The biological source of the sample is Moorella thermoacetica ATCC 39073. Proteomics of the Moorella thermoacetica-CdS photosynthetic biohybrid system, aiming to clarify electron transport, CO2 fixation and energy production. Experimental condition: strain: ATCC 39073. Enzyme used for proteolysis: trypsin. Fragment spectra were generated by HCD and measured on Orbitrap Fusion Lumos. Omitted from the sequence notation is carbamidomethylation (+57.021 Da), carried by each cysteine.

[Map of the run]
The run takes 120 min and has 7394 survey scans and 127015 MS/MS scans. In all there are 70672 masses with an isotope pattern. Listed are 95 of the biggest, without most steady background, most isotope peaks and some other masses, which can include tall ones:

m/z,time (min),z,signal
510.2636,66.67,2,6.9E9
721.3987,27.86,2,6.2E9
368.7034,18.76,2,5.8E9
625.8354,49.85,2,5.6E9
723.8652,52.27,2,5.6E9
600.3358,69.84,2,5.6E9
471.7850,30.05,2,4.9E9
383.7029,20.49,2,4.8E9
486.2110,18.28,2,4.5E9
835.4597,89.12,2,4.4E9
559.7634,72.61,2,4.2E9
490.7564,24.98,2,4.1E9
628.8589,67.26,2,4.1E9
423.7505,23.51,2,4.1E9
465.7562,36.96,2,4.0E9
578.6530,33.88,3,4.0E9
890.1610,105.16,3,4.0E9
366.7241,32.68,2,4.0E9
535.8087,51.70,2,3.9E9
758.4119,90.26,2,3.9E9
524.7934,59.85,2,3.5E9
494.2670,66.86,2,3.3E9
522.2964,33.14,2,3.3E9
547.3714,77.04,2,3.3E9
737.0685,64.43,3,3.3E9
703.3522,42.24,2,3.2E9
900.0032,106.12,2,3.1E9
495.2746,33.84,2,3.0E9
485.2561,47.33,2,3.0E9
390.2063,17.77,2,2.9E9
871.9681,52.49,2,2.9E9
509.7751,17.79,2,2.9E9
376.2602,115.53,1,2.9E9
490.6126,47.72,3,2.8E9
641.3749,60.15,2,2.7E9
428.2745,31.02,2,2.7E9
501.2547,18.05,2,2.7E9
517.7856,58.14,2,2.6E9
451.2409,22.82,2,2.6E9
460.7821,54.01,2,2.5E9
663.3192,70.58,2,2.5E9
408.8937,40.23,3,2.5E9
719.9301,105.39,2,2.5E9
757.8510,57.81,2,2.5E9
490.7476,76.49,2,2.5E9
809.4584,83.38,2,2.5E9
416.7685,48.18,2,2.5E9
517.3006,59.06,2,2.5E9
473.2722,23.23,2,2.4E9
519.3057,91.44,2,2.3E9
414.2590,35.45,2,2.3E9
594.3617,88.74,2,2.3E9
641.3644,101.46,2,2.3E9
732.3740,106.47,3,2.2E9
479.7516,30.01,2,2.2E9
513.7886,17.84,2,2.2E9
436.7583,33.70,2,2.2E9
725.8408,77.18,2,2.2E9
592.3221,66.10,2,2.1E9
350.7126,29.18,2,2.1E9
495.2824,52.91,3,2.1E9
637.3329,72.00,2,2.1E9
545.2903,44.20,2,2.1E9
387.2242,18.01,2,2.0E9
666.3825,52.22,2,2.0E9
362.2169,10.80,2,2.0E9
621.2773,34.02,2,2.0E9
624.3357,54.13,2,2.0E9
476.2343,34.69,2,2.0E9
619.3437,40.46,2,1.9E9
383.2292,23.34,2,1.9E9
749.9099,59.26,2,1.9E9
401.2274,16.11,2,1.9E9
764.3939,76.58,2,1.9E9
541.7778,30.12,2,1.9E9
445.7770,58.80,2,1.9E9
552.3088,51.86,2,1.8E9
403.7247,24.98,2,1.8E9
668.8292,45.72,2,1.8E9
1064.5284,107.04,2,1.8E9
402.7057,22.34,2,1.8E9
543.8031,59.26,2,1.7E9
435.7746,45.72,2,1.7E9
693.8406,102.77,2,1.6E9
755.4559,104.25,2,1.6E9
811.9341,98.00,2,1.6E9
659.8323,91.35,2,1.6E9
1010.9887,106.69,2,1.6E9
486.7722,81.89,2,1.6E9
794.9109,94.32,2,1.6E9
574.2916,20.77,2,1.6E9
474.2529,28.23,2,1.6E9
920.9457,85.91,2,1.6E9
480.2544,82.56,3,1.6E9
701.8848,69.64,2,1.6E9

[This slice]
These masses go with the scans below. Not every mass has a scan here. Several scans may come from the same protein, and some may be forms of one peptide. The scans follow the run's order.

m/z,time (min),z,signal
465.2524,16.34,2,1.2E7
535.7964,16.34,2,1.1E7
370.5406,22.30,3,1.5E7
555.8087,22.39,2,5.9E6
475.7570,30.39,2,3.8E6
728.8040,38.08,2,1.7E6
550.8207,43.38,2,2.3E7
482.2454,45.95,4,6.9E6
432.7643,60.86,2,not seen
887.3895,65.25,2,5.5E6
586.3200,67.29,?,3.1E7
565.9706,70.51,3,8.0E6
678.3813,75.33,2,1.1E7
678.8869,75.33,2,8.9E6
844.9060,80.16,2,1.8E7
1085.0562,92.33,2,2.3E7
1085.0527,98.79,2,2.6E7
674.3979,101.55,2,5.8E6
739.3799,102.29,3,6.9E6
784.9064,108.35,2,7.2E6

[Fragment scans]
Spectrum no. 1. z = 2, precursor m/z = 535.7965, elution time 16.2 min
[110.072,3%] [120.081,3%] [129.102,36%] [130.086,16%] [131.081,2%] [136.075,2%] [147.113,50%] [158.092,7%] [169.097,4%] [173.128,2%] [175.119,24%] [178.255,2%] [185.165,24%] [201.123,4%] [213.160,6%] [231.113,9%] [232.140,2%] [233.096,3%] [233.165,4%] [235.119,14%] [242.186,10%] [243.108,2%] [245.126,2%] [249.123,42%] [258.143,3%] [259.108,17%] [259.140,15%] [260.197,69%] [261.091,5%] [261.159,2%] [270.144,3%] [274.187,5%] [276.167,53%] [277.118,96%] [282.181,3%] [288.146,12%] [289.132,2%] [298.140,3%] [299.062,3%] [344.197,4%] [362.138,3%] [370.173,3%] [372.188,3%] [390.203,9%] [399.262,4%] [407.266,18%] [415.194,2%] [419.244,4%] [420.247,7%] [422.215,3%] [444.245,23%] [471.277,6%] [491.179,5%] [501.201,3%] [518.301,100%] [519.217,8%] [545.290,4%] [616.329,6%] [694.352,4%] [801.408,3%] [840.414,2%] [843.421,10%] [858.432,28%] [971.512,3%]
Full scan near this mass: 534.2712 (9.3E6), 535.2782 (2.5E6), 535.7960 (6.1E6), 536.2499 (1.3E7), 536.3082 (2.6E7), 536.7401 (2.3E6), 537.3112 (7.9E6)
Candidates:
  VLGGQATPAEK (prob. 0.99)
From: Formylmethanofuran dehydrogenase, subunit E (Moth_1467, Q2RIG2)
Fragment matches: y1-H2O at 129.102, y1-NH3 at 130.086, y1 at 147.113, a2 at 185.165, b2 at 213.160, a3 at 242.186, int GGQ at 243.108, y2-H2O at 258.143, int ATP at 270.144, int PAE at 298.140, y4 at 444.245, y5 at 545.290, y6 at 616.329, y8 at 801.408, y9-H2O at 840.414, y9 at 858.432, y10 at 971.512

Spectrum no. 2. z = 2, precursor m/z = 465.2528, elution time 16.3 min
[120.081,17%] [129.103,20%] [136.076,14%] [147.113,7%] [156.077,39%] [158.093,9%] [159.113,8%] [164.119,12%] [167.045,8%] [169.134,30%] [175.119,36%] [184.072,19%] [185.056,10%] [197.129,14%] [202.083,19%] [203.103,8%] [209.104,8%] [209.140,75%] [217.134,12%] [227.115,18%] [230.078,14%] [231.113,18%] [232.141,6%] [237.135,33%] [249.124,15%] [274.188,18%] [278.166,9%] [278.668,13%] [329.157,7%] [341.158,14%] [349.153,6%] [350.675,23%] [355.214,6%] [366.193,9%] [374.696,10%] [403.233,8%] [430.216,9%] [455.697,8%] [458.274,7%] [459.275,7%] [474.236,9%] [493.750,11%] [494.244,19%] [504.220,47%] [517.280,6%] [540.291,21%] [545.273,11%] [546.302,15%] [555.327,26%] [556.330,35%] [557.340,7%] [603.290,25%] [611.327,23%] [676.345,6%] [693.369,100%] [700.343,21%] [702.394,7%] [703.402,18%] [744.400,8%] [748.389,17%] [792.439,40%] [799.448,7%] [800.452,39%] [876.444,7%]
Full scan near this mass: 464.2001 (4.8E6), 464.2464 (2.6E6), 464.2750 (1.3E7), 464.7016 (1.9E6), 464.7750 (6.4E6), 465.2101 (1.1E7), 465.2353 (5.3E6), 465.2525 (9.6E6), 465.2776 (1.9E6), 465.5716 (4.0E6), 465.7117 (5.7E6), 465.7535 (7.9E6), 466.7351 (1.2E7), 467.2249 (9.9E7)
Candidates:
  HVFTVGNR (prob. 0.99)
From: Formylmethanofuran dehydrogenase, subunit E (Moth_1467, Q2RIG2)
Fragment matches: F immonium at 120.081, y1-NH3 at 158.093, y1 at 175.119, a2 at 209.140, b2 at 237.135, y3-NH3 at 329.157, b3-H2O at 366.193, y5 at 546.302, y6-NH3 at 676.345, y6 at 693.369, y7 at 792.439
Looks chimeric with: EFIQQHAHEVR [z=3] - y2 at 274.188, y3 at 403.233, y4 at 540.291, y5 at 611.327, y6 at 748.389, y7 at 876.444

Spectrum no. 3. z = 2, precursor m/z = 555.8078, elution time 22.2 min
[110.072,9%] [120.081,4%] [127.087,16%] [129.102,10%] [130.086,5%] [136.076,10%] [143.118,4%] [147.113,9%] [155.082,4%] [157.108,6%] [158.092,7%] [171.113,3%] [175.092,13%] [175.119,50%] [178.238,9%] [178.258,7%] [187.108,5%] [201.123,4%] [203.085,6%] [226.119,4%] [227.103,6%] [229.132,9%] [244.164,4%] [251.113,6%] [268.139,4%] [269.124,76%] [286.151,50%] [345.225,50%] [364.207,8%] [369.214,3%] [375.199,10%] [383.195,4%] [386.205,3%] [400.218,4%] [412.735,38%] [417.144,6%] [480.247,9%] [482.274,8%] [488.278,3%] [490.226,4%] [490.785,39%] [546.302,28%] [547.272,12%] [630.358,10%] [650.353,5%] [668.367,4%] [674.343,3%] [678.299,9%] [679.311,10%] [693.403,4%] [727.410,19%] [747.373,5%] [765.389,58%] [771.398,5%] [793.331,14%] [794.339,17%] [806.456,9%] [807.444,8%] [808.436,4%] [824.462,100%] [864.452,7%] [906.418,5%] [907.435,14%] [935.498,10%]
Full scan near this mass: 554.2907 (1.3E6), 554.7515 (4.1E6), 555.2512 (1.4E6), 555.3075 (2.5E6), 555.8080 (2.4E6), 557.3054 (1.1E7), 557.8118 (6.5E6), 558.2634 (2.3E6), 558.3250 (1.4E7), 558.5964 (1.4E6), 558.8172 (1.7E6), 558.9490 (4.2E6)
Candidates:
  ERPPGLDVAR as its M+1 isotope (prob. 0.99)
From: ATP synthase epsilon chain (atpC, O05434)
Fragment matches: int PG-CO at 127.087, int GL-CO at 143.118, int PG at 155.082, y1-H2O at 157.108, y1-NH3 at 158.092, int GL at 171.113, y1 at 175.119, y2-NH3 at 229.132, b2-H2O at 268.139, b2-NH3 at 269.124, b2 at 286.151, y3 at 345.225, y7++ at 364.207, b7++ at 383.195, y8++ at 412.735, int PPGLD at 480.247, y9-NH3++ at 482.274, y9++ at 490.785, precursor-H2O++ at 546.302, y6 at 630.358, y7 at 727.410, b7-H2O at 747.373, b7 at 765.389, y8-H2O at 806.456, y8 at 824.462, b8 at 864.452, b9 at 935.498

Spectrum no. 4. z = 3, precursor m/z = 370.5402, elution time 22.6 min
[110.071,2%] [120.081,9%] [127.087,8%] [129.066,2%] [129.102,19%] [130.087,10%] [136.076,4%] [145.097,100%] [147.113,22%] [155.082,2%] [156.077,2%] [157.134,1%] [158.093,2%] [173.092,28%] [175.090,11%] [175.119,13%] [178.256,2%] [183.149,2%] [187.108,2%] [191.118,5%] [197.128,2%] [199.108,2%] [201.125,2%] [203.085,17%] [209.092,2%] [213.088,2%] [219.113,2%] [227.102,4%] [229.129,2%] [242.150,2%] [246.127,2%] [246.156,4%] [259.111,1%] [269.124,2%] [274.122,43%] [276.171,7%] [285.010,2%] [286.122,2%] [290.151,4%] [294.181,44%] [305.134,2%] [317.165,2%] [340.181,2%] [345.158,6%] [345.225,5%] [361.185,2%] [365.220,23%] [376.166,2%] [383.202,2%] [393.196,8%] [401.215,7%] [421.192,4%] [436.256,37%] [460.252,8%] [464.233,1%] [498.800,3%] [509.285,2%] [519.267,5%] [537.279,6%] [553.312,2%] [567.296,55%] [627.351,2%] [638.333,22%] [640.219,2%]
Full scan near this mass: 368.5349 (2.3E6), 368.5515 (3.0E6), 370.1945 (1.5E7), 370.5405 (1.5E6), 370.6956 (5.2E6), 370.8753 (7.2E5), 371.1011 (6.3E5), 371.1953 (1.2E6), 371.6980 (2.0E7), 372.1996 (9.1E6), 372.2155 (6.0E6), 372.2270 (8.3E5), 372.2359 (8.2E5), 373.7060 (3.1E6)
Candidates:
  ERPPGLDVAR (prob. 0.90)
From: ATP synthase epsilon chain (atpC, O05434)
Fragment matches: y1-NH3 at 158.093, y1 at 175.119, y2-NH3 at 229.129, y2 at 246.156, b2-NH3 at 269.124, y3 at 345.225, b3 at 383.202, y4 at 460.252, a5 at 509.285, b5-H2O at 519.267, b5 at 537.279
Looks chimeric with: TAMAAFK [z=2] - y1 at 147.113, b2 at 173.092, y2 at 294.181, y3 at 365.220, y4 at 436.256, y5 at 567.296, y6 at 638.333

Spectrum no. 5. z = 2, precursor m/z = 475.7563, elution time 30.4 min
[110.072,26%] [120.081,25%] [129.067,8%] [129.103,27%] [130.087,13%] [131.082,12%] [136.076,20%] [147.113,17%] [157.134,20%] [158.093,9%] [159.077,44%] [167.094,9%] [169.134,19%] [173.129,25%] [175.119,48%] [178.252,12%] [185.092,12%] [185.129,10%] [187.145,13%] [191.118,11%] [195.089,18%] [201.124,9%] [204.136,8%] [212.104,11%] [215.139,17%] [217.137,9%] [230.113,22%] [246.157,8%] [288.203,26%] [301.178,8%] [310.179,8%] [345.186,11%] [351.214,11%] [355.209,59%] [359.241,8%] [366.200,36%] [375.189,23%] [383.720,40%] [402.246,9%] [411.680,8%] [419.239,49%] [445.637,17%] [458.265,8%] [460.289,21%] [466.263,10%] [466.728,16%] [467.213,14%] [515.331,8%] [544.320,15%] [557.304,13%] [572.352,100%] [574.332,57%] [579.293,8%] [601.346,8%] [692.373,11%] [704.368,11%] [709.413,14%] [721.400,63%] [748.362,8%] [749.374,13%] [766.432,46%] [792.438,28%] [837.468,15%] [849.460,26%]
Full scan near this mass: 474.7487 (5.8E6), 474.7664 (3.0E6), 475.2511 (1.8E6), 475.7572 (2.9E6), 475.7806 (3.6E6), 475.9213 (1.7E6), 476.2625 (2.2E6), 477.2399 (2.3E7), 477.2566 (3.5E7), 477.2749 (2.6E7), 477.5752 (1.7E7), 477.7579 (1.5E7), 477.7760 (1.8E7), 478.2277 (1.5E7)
Candidates:
  TGAFNTLAR (prob. 0.99)
From: Polysulphide reductase, NrfD (Moth_1906, Q2RH83)
Fragment matches: F immonium at 120.081, a2 at 131.082, y1-NH3 at 158.093, b2 at 159.077, y1 at 175.119, b3-H2O at 212.104, b3 at 230.113, y2 at 246.157, y3 at 359.241, y4 at 460.289, y5-NH3 at 557.304, y5 at 574.332, y6-NH3 at 704.368, y6 at 721.400, y7 at 792.438, y8 at 849.460

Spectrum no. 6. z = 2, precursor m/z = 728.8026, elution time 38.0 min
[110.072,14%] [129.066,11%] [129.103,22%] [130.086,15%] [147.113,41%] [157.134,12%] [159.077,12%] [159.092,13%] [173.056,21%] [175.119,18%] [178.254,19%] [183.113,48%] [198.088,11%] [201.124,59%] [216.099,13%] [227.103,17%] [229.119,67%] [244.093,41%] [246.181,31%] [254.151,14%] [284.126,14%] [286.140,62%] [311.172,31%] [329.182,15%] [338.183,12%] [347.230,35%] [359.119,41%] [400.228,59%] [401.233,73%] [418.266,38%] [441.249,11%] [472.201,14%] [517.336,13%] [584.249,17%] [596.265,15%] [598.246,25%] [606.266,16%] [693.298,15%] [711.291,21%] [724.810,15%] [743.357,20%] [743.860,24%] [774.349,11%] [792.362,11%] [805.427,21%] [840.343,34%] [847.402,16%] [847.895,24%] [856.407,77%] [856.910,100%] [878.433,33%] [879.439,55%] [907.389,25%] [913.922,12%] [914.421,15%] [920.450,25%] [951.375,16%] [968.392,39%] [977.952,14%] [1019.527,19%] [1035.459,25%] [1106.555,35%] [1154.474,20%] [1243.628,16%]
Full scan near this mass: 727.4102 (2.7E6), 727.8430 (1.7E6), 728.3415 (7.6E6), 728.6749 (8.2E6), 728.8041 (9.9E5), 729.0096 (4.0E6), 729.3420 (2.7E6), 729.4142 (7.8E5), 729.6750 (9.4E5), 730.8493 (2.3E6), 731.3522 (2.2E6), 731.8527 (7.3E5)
Candidates:
  TGGSWQEDEEYR (prob. 0.90)
From: Formylmethanofuran dehydrogenase, subunit E (Moth_1467, Q2RIG2)
Fragment matches: b2 at 159.077, W immonium at 159.092, y1 at 175.119, b3-H2O at 198.088, b3 at 216.099, y2 at 338.183, y4 at 596.265, y5 at 711.291, y6 at 840.343, y7-NH3 at 951.375, y7 at 968.392, y8 at 1154.474

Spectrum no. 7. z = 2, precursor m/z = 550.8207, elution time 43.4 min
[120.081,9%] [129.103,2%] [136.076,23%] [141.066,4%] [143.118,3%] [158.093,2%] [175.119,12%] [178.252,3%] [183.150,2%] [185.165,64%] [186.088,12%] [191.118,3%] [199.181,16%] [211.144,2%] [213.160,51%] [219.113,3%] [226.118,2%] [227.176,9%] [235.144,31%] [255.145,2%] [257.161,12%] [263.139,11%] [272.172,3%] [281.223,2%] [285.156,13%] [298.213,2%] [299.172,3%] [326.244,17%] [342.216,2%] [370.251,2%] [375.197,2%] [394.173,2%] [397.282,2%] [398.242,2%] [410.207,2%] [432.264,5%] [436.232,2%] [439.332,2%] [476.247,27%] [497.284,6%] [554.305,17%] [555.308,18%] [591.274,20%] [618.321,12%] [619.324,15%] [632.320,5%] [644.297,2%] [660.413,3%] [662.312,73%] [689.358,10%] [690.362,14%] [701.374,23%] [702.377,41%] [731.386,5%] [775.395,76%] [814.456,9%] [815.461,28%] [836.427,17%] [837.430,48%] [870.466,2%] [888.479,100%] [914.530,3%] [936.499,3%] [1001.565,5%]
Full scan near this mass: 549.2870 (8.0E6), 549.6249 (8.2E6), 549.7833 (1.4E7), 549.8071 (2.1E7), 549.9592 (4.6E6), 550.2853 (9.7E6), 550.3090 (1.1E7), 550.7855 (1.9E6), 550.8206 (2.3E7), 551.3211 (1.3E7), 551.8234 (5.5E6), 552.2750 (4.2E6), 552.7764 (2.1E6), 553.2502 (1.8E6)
Candidates:
  VIILADTAER (prob. 0.99)
From: ATP synthase epsilon chain (atpC, O05434)
Fragment matches: y1-NH3 at 158.093, y1 at 175.119, a2 at 185.165, int II-CO at 199.181, b2 at 213.160, int II at 227.176, int ILA at 298.213, b3 at 326.244, y3 at 375.197, y8-NH3++ at 436.232, b4 at 439.332, y4 at 476.247, y5 at 591.274, y6-H2O at 644.297, y6 at 662.312, y7 at 775.395, y8-H2O at 870.466, y8 at 888.479, y9 at 1001.565
Looks chimeric with: GGAVIFGPQPR [z=2] - b3 at 186.088, y2 at 272.172, b4 at 285.156, b5 at 398.242, y4 at 497.284, y5 at 554.305, y6 at 701.374, y7 at 814.456

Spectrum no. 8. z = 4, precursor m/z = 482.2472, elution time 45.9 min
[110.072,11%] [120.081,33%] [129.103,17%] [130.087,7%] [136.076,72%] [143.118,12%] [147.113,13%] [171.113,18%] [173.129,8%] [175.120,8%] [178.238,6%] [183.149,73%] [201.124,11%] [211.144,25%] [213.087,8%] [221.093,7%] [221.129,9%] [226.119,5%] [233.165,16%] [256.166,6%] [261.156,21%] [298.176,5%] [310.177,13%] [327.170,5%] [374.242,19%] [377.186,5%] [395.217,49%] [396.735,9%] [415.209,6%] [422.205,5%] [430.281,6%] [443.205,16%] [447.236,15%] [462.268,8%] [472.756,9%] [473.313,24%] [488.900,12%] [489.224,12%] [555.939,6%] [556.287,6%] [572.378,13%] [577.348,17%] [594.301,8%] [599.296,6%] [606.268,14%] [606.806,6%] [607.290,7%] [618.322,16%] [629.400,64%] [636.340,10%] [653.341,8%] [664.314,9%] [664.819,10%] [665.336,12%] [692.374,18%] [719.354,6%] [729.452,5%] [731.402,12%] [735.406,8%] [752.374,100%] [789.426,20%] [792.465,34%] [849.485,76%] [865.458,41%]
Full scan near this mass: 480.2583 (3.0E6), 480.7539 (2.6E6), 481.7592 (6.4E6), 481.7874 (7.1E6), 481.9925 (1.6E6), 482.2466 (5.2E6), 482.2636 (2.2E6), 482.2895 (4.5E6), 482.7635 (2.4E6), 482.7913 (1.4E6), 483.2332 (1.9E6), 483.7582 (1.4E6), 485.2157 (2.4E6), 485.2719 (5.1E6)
Candidates: no peptide assigned

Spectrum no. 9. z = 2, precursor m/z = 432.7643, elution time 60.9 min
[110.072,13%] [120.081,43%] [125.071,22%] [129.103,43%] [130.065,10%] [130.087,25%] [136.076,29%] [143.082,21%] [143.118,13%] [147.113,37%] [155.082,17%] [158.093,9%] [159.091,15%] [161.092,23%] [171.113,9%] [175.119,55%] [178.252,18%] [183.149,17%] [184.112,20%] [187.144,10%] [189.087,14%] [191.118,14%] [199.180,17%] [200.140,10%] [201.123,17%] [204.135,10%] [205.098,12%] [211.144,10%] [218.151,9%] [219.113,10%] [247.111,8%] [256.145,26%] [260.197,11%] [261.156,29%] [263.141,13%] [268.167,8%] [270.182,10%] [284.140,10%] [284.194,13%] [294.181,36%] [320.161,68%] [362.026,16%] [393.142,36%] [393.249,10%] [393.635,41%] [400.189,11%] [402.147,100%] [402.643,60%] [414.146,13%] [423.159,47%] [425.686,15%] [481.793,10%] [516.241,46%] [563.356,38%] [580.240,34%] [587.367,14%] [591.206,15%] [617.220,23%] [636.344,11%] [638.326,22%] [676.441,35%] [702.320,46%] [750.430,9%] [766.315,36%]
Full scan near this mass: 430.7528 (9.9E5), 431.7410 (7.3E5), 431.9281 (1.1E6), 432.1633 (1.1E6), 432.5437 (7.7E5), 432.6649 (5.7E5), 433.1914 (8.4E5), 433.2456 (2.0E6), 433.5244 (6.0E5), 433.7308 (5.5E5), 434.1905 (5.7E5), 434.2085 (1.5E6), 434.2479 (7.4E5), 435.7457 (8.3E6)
Candidates:
  STLGLVFK (prob. 0.99)
From: Polysulphide reductase, NrfD (Moth_1906, Q2RH83)
Fragment matches: F immonium at 120.081, y1-H2O at 129.103, y1-NH3 at 130.087, y1 at 147.113, a2 at 161.092, b2 at 189.087, y2 at 294.181, y3 at 393.249, y5 at 563.356, y6 at 676.441

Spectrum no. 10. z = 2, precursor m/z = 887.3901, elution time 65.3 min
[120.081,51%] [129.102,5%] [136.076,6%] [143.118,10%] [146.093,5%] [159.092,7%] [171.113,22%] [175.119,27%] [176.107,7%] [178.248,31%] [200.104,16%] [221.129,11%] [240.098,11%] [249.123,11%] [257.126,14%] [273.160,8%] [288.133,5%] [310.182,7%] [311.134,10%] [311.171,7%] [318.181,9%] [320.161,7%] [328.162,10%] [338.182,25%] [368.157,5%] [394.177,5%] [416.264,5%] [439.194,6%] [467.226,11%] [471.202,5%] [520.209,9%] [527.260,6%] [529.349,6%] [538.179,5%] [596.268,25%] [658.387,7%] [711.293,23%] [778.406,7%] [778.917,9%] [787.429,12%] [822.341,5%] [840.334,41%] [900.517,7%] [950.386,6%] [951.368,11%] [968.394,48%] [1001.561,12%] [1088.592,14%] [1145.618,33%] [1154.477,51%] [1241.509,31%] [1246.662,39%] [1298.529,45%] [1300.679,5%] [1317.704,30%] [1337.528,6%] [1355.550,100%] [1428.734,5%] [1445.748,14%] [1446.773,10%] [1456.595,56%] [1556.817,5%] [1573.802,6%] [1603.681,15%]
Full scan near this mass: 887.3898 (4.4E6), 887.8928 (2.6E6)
Relative to scan 6, the neutral mass is about 317.17 Da heavier. Recurring here: that scan's y1, y2, y4, y5, y6, y7 and y8.
Candidates:
  VAFTGGSWQEDEEYR (prob. 0.99)
From: Formylmethanofuran dehydrogenase, subunit E (Moth_1467, Q2RIG2)
Fragment matches: F immonium at 120.081, Y immonium at 136.076, a2 at 143.118, W immonium at 159.092, b2 at 171.113, y1 at 175.119, int FT-CO at 221.129, int FT at 249.123, b3 at 318.181, int AFT at 320.161, y2 at 338.182, y3 at 467.226, y4 at 596.268, y5 at 711.293, y6 at 840.334, y7-H2O at 950.386, y7-NH3 at 951.368, y7 at 968.394, y8 at 1154.477, y9 at 1241.509, y10 at 1298.529, y11-H2O at 1337.528, y11 at 1355.550, y12 at 1456.595
Looks chimeric with: AQQQATGSTIEELAAVR [z=2] - b2 at 200.104, b3 at 328.162, y4 at 416.264, b5 at 527.260, y5 at 529.349, y6 at 658.387, y7 at 787.429, y8 at 900.517, y9 at 1001.561, y10 at 1088.592, y11 at 1145.618, y12 at 1246.662, y13 at 1317.704

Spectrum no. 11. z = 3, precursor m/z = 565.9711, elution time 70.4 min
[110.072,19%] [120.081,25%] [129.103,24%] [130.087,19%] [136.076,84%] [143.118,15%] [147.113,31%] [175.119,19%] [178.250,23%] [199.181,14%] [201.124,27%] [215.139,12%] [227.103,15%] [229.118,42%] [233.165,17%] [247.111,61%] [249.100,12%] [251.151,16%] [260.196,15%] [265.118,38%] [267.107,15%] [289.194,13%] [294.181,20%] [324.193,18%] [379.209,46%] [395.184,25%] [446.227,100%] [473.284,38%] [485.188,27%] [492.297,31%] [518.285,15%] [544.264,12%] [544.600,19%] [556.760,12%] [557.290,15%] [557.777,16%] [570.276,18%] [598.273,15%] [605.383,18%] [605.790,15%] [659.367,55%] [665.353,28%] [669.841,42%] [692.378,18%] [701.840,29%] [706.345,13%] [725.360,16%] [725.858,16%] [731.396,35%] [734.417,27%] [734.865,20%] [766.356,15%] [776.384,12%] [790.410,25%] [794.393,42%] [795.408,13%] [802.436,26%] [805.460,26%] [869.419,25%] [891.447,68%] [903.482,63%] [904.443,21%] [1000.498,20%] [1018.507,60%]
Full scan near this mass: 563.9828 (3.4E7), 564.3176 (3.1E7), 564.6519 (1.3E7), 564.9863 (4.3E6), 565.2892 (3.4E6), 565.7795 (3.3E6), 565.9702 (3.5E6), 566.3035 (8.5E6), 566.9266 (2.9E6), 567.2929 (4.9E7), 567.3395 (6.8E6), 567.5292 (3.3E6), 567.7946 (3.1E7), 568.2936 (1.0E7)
Candidates:
  LQHILEAPEEEIFK (prob. 0.99)
From: Formylmethanofuran dehydrogenase, subunit E (Moth_1467, Q2RIG2)
Fragment matches: H immonium at 110.072, F immonium at 120.081, y1-H2O at 129.103, y1-NH3 at 130.087, y1 at 147.113, y2 at 294.181, b3 at 379.209, y7++ at 446.227, int PEEE at 485.188, b4 at 492.297, int PEEEI at 598.273, b5 at 605.383, y5 at 665.353, b6 at 734.417, y6-H2O at 776.384, y6 at 794.393, b7 at 805.460, y7 at 891.447

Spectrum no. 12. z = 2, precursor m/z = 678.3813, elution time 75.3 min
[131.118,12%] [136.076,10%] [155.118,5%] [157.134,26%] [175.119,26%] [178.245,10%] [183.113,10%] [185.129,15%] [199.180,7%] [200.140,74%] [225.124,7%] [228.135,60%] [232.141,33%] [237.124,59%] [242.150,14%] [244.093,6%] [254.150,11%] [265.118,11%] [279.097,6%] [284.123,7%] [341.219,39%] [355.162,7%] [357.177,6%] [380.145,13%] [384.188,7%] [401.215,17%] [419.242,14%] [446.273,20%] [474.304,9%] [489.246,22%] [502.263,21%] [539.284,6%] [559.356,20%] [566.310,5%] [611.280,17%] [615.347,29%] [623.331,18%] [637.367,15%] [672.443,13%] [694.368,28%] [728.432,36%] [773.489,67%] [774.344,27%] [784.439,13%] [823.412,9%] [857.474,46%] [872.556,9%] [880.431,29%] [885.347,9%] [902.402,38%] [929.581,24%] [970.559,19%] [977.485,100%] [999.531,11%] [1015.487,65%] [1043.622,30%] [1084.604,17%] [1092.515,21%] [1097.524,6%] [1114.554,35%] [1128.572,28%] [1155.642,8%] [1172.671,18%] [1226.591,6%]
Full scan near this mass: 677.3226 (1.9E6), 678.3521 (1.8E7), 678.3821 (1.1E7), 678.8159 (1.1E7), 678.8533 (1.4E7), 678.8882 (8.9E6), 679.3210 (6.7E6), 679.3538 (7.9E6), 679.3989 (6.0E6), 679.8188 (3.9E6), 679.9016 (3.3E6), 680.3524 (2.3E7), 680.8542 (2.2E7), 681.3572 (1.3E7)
Candidates:
  ASLNLEIITPER (prob. 0.99)
From: ATP synthase epsilon chain (atpC, O05434)
Fragment matches: y1 at 175.119, b3-H2O at 254.150, y3-NH3 at 384.188, y3 at 401.215, y4 at 502.263, y5 at 615.347, y6 at 728.432, y7 at 857.474, y8 at 970.559, y9 at 1084.604
Looks chimeric with: TYDPGEAGFPFR [z=2] - b2 at 265.118, b3 at 380.145, y3 at 419.242, y4 at 566.310, y5 at 623.331, y6 at 694.368, y7 at 823.412, y8 at 880.431, y9 at 977.485, y10 at 1092.515

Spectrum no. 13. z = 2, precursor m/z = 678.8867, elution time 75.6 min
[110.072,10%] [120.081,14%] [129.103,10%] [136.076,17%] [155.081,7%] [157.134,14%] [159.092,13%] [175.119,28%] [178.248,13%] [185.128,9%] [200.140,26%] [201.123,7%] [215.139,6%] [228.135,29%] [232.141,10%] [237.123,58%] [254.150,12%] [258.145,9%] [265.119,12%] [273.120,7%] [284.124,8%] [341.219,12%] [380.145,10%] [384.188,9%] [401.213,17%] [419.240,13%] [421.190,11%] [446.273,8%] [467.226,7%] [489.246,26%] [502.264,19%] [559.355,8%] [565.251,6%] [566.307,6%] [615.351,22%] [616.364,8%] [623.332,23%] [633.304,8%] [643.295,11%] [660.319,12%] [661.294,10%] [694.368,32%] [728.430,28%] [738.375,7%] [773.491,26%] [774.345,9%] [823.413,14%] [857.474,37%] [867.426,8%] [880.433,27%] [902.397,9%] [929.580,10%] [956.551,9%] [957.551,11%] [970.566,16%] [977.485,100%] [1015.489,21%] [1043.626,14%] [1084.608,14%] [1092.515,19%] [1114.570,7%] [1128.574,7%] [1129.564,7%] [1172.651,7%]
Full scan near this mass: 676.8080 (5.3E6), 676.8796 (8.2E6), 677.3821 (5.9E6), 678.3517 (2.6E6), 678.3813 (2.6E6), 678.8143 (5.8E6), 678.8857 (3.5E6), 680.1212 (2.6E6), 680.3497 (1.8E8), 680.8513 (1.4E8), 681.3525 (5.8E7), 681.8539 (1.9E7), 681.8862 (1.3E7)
Candidates:
  ASLNLEIITPER as its M+1 isotope (prob. 0.90)
From: ATP synthase epsilon chain (atpC, O05434)
Fragment matches: y1 at 175.119, b3-H2O at 254.150, int LNL at 341.219, y3-NH3 at 384.188, y3 at 401.213, y4 at 502.264, y5 at 615.351, y6 at 728.430, y7 at 857.474, y8 at 970.566, y9 at 1084.608

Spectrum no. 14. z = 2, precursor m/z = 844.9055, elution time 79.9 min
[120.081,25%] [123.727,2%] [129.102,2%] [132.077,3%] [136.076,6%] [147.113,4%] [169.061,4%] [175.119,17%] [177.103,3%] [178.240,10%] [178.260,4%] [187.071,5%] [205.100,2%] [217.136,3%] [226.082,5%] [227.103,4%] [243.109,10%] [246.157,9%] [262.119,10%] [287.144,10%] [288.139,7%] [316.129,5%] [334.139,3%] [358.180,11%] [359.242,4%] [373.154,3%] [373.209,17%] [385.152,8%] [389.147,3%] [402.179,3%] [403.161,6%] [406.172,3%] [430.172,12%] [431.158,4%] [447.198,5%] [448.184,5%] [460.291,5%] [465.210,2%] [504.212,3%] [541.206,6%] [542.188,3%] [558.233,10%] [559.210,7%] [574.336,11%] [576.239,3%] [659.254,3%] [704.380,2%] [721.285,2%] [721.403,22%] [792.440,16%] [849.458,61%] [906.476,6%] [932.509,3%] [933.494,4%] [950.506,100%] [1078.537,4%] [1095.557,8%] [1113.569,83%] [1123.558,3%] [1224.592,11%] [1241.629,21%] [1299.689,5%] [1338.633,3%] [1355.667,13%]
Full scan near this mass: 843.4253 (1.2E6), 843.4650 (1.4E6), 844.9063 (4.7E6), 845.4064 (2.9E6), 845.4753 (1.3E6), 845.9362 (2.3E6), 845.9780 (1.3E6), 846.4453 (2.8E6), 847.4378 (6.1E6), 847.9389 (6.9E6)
Relative to scan 5, the neutral mass is about 738.30 Da heavier. The peaks in common include scan 5's y1, y2, y3, y4, y5, y6, y7 and y8.
Candidates:
  EGFNQYTGAFNTLAR (prob. 0.99)
From: Polysulphide reductase, NrfD (Moth_1906, Q2RH83)
Fragment matches: F immonium at 120.081, Y immonium at 136.076, b2-H2O at 169.061, y1 at 175.119, b2 at 187.071, int NQ at 243.109, y2 at 246.157, int FN at 262.119, b3-H2O at 316.129, b3 at 334.139, y3 at 359.242, int NQY at 406.172, b4-H2O at 430.172, b4-NH3 at 431.158, int GFNQ at 447.198, b4 at 448.184, y4 at 460.291, b5-H2O at 558.233, b5-NH3 at 559.210, y5 at 574.336, b5 at 576.239, y6-NH3 at 704.380, b6-H2O at 721.285, y6 at 721.403, y7 at 792.440, y8 at 849.458, y9 at 950.506, y10-H2O at 1095.557, y10 at 1113.569, y11-NH3 at 1224.592, y11 at 1241.629, y12-NH3 at 1338.633, y12 at 1355.667

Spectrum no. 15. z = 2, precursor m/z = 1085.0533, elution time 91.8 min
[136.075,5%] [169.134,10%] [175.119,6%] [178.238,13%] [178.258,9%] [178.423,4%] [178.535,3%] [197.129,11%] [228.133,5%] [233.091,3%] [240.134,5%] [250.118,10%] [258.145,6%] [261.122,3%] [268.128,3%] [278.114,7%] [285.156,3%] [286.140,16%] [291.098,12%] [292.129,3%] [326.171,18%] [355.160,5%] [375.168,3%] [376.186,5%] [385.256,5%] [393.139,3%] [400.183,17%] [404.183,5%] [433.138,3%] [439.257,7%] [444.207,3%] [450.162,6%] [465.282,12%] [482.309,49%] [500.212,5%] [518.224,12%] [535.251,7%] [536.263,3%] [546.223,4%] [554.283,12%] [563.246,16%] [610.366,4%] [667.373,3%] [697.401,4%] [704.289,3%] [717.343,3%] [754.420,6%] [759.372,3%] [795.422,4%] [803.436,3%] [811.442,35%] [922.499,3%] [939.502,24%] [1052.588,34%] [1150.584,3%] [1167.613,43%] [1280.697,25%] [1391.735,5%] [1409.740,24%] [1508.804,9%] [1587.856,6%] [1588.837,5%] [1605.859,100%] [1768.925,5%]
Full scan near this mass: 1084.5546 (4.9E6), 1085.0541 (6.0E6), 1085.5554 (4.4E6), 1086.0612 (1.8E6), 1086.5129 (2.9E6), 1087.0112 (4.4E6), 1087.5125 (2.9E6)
Candidates:
  DGINYPVEIDLQGGSQPPLR as its M+1 isotope (prob. 0.90)
From: Hydroxyneurosporene synthase (CrtC) (Moth_1148, Q2RJC7)
Fragment matches: Y immonium at 136.075, int PV-CO at 169.134, y1 at 175.119, int PV at 197.129, int IN at 228.133, int NY-CO at 250.118, a3 at 258.145, int YP at 261.122, b3-H2O at 268.128, int NY at 278.114, int GIN at 285.156, b3 at 286.140, int PVE at 326.171, int NYP at 375.168, y3 at 385.256, b4 at 400.183, int PVEI at 439.257, y4-NH3 at 465.282, y4 at 482.309, a5 at 535.251, b5-NH3 at 546.223, int PVEID at 554.283, b5 at 563.246, y5 at 610.366, y6 at 697.401, y7 at 754.420, b7 at 759.372, y15++ at 803.436, y8 at 811.442, y9 at 939.502, y10 at 1052.588, y11-NH3 at 1150.584, y11 at 1167.613, y12 at 1280.697, y13-H2O at 1391.735, y13 at 1409.740, y14 at 1508.804, y15-H2O at 1587.856, y15-NH3 at 1588.837, y15 at 1605.859, y16 at 1768.925

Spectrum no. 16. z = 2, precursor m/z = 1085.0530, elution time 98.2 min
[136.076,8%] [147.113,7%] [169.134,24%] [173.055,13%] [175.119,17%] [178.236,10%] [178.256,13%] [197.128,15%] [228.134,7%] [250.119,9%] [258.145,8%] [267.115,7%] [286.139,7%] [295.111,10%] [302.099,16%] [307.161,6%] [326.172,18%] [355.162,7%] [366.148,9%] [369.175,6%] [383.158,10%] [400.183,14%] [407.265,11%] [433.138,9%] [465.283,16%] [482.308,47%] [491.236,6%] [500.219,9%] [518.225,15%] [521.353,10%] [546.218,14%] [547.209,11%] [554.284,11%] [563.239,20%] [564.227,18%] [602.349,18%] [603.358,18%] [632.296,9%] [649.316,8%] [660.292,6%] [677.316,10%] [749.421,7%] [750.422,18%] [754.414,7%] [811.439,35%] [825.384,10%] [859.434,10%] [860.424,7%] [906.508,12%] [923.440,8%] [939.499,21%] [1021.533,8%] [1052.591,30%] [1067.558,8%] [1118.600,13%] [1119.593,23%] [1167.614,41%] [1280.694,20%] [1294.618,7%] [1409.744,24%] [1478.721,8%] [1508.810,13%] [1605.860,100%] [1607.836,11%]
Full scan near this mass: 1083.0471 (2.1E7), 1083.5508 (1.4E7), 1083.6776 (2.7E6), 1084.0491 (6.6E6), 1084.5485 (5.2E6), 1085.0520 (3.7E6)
Candidates:
  DGINYPVEIDLQGGSQPPLR as its M+1 isotope (prob. 0.90)
From: Hydroxyneurosporene synthase (CrtC) (Moth_1148, Q2RJC7)
Fragment matches: Y immonium at 136.076, int PV-CO at 169.134, b2 at 173.055, y1 at 175.119, int PV at 197.128, int IN at 228.134, a3 at 258.145, b3 at 286.139, int PVE at 326.172, b4-NH3 at 383.158, b4 at 400.183, y4-NH3 at 465.283, y4 at 482.308, b5-NH3 at 546.218, int PVEID at 554.284, b5 at 563.239, b6 at 660.292, y7 at 754.414, y8 at 811.439, y9 at 939.499, y10 at 1052.591, y11 at 1167.614, y12 at 1280.694, y13 at 1409.744, y14 at 1508.810, y15 at 1605.860

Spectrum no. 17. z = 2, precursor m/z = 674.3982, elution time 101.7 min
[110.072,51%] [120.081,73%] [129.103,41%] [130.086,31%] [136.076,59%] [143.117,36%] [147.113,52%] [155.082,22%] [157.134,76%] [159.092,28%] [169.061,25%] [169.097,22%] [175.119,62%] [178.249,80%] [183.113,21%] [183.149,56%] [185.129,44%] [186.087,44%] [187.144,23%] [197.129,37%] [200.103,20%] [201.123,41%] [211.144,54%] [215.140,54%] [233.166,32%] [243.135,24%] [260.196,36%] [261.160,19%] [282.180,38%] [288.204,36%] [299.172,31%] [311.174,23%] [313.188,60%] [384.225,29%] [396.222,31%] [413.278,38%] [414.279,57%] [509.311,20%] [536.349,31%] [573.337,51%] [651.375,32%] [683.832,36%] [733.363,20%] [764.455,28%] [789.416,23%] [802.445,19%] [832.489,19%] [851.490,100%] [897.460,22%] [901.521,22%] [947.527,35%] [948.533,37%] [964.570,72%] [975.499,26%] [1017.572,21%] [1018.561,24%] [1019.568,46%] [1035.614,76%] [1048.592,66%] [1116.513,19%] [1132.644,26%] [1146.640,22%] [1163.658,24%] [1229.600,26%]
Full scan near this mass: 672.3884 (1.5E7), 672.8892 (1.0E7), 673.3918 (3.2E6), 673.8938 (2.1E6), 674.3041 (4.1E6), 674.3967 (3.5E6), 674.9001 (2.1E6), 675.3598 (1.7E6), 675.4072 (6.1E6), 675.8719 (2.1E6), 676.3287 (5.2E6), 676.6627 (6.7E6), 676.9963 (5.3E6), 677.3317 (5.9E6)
Candidates: no peptide assigned

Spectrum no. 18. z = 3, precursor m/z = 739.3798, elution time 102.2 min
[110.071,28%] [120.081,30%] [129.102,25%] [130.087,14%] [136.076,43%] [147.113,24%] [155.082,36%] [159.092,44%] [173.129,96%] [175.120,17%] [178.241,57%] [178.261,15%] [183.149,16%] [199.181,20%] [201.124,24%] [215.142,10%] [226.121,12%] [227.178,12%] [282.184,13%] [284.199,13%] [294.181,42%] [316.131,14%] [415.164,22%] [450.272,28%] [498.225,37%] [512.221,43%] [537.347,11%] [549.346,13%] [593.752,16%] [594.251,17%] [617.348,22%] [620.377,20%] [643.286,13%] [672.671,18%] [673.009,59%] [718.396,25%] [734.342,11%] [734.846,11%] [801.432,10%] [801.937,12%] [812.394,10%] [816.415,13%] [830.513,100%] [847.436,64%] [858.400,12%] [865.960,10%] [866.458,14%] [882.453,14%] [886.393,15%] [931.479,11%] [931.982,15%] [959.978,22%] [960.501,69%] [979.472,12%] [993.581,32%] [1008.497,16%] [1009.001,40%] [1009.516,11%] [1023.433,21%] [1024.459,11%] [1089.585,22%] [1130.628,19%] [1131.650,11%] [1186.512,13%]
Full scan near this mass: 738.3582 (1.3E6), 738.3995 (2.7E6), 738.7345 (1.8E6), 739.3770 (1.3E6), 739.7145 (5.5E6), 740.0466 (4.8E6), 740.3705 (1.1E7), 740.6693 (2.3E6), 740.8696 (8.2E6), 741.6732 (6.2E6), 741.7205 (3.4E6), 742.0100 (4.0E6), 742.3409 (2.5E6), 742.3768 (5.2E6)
Candidates:
  SLPGMEVEGWHYPIAVGVFK (prob. 0.99)
From: Polysulphide reductase, NrfD (Moth_1906, Q2RH83)
Fragment matches: H immonium at 110.071, F immonium at 120.081, y1-H2O at 129.102, y1-NH3 at 130.087, Y immonium at 136.076, y1 at 147.113, W immonium at 159.092, a2 at 173.129, b2 at 201.124, int PIA at 282.184, int IAV at 284.199, y2 at 294.181, int PGME at 415.164, y4 at 450.272, y5 at 549.346, y6 at 620.377, y18+++ at 672.671, y14++ at 801.432, y14++ M+1 at 801.937, y8 at 830.513, y15++ at 865.960, y15++ M+1 at 866.458, y16++ at 931.479, y16++ M+1 at 931.982, y17++ at 959.978, y9 at 993.581, y18++ at 1008.497, y10 at 1130.628

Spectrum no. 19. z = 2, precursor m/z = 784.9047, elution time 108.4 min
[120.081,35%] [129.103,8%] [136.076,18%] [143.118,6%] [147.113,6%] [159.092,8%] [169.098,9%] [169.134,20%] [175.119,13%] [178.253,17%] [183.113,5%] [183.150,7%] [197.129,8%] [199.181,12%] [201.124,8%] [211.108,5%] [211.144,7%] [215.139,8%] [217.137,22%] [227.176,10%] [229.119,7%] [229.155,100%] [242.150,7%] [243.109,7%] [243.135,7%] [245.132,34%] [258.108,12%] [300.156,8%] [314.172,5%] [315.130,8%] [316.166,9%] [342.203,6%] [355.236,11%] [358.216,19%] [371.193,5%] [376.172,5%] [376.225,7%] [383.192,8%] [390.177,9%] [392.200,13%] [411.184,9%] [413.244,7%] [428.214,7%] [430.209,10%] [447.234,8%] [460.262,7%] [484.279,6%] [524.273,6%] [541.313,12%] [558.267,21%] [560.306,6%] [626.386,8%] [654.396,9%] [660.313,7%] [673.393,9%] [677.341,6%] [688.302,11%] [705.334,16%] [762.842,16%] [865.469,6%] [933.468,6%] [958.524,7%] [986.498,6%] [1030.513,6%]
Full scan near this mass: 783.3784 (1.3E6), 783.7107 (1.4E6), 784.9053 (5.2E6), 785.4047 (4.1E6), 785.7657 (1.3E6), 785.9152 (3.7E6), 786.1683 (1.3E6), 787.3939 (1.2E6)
Candidates:
  LMLMFPAFNQFPL (prob. 0.75)
  anything else (prob. 0.25)
From: Polysulphide reductase, NrfD (Moth_1906, Q2RH83), if the peptide is right
Fragment matches: F immonium at 120.081, y2-H2O at 211.144, a2 at 217.137, y2 at 229.155, b2 at 245.132, int FPA at 316.166, b3 at 358.216, int MLM at 376.172, y3 at 376.225, int FNQ at 390.177, int LMF at 392.200, int PAFN at 430.209, int PAFNQ at 558.267, int PAFNQF at 705.334

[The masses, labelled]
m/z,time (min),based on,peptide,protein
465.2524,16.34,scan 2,HVFTVGNR,"Formylmethanofuran dehydrogenase, subunit E (Q2RIG2)"
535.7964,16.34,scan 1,VLGGQATPAEK,"Formylmethanofuran dehydrogenase, subunit E (Q2RIG2)"
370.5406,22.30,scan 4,ERPPGLDVAR,atpC
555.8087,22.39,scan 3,ERPPGLDVAR as its M+1 isotope,atpC
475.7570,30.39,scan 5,TGAFNTLAR,"Polysulphide reductase, NrfD (Q2RH83)"
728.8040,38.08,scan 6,TGGSWQEDEEYR,"Formylmethanofuran dehydrogenase, subunit E (Q2RIG2)"
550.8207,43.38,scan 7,VIILADTAER,atpC
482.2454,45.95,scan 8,not assigned,-
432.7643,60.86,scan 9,STLGLVFK,"Polysulphide reductase, NrfD (Q2RH83)"
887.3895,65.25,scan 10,VAFTGGSWQEDEEYR,"Formylmethanofuran dehydrogenase, subunit E (Q2RIG2)"
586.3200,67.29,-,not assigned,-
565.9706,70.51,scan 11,LQHILEAPEEEIFK,"Formylmethanofuran dehydrogenase, subunit E (Q2RIG2)"
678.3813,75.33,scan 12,ASLNLEIITPER,atpC
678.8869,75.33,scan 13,ASLNLEIITPER as its M+1 isotope,atpC
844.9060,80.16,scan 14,EGFNQYTGAFNTLAR,"Polysulphide reductase, NrfD (Q2RH83)"
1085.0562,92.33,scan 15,DGINYPVEIDLQGGSQPPLR as its M+1 isotope,Hydroxyneurosporene synthase (CrtC) (Q2RJC7)
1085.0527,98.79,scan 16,DGINYPVEIDLQGGSQPPLR as its M+1 isotope,Hydroxyneurosporene synthase (CrtC) (Q2RJC7)
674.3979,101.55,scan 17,not assigned,-
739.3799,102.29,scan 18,SLPGMEVEGWHYPIAVGVFK,"Polysulphide reductase, NrfD (Q2RH83)"
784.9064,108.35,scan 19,LMLMFPAFNQFPL (uncertain),"Polysulphide reductase, NrfD (Q2RH83), if the peptide is right"

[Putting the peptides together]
- Scans 1, 2, 6, 10 and 11: 5 peptides of Formylmethanofuran dehydrogenase, subunit E (Moth_1467, Q2RIG2). These scans cover residues 81-88, 96-110, 116-126 and 137-150 of its 205 residues.
- Scans 3, 4, 7, 12 and 13: 3 peptides of ATP synthase epsilon chain (atpC, O05434). These scans cover residues 2-13, 76-85 and 107-116 of its 134 residues.
- Scans 5, 9, 14 and 18: 4 peptides of Polysulphide reductase, NrfD (Moth_1906, Q2RH83). These scans cover residues 230-244, 274-281 and 344-363 of its 413 residues. Scan 19 may belong here too.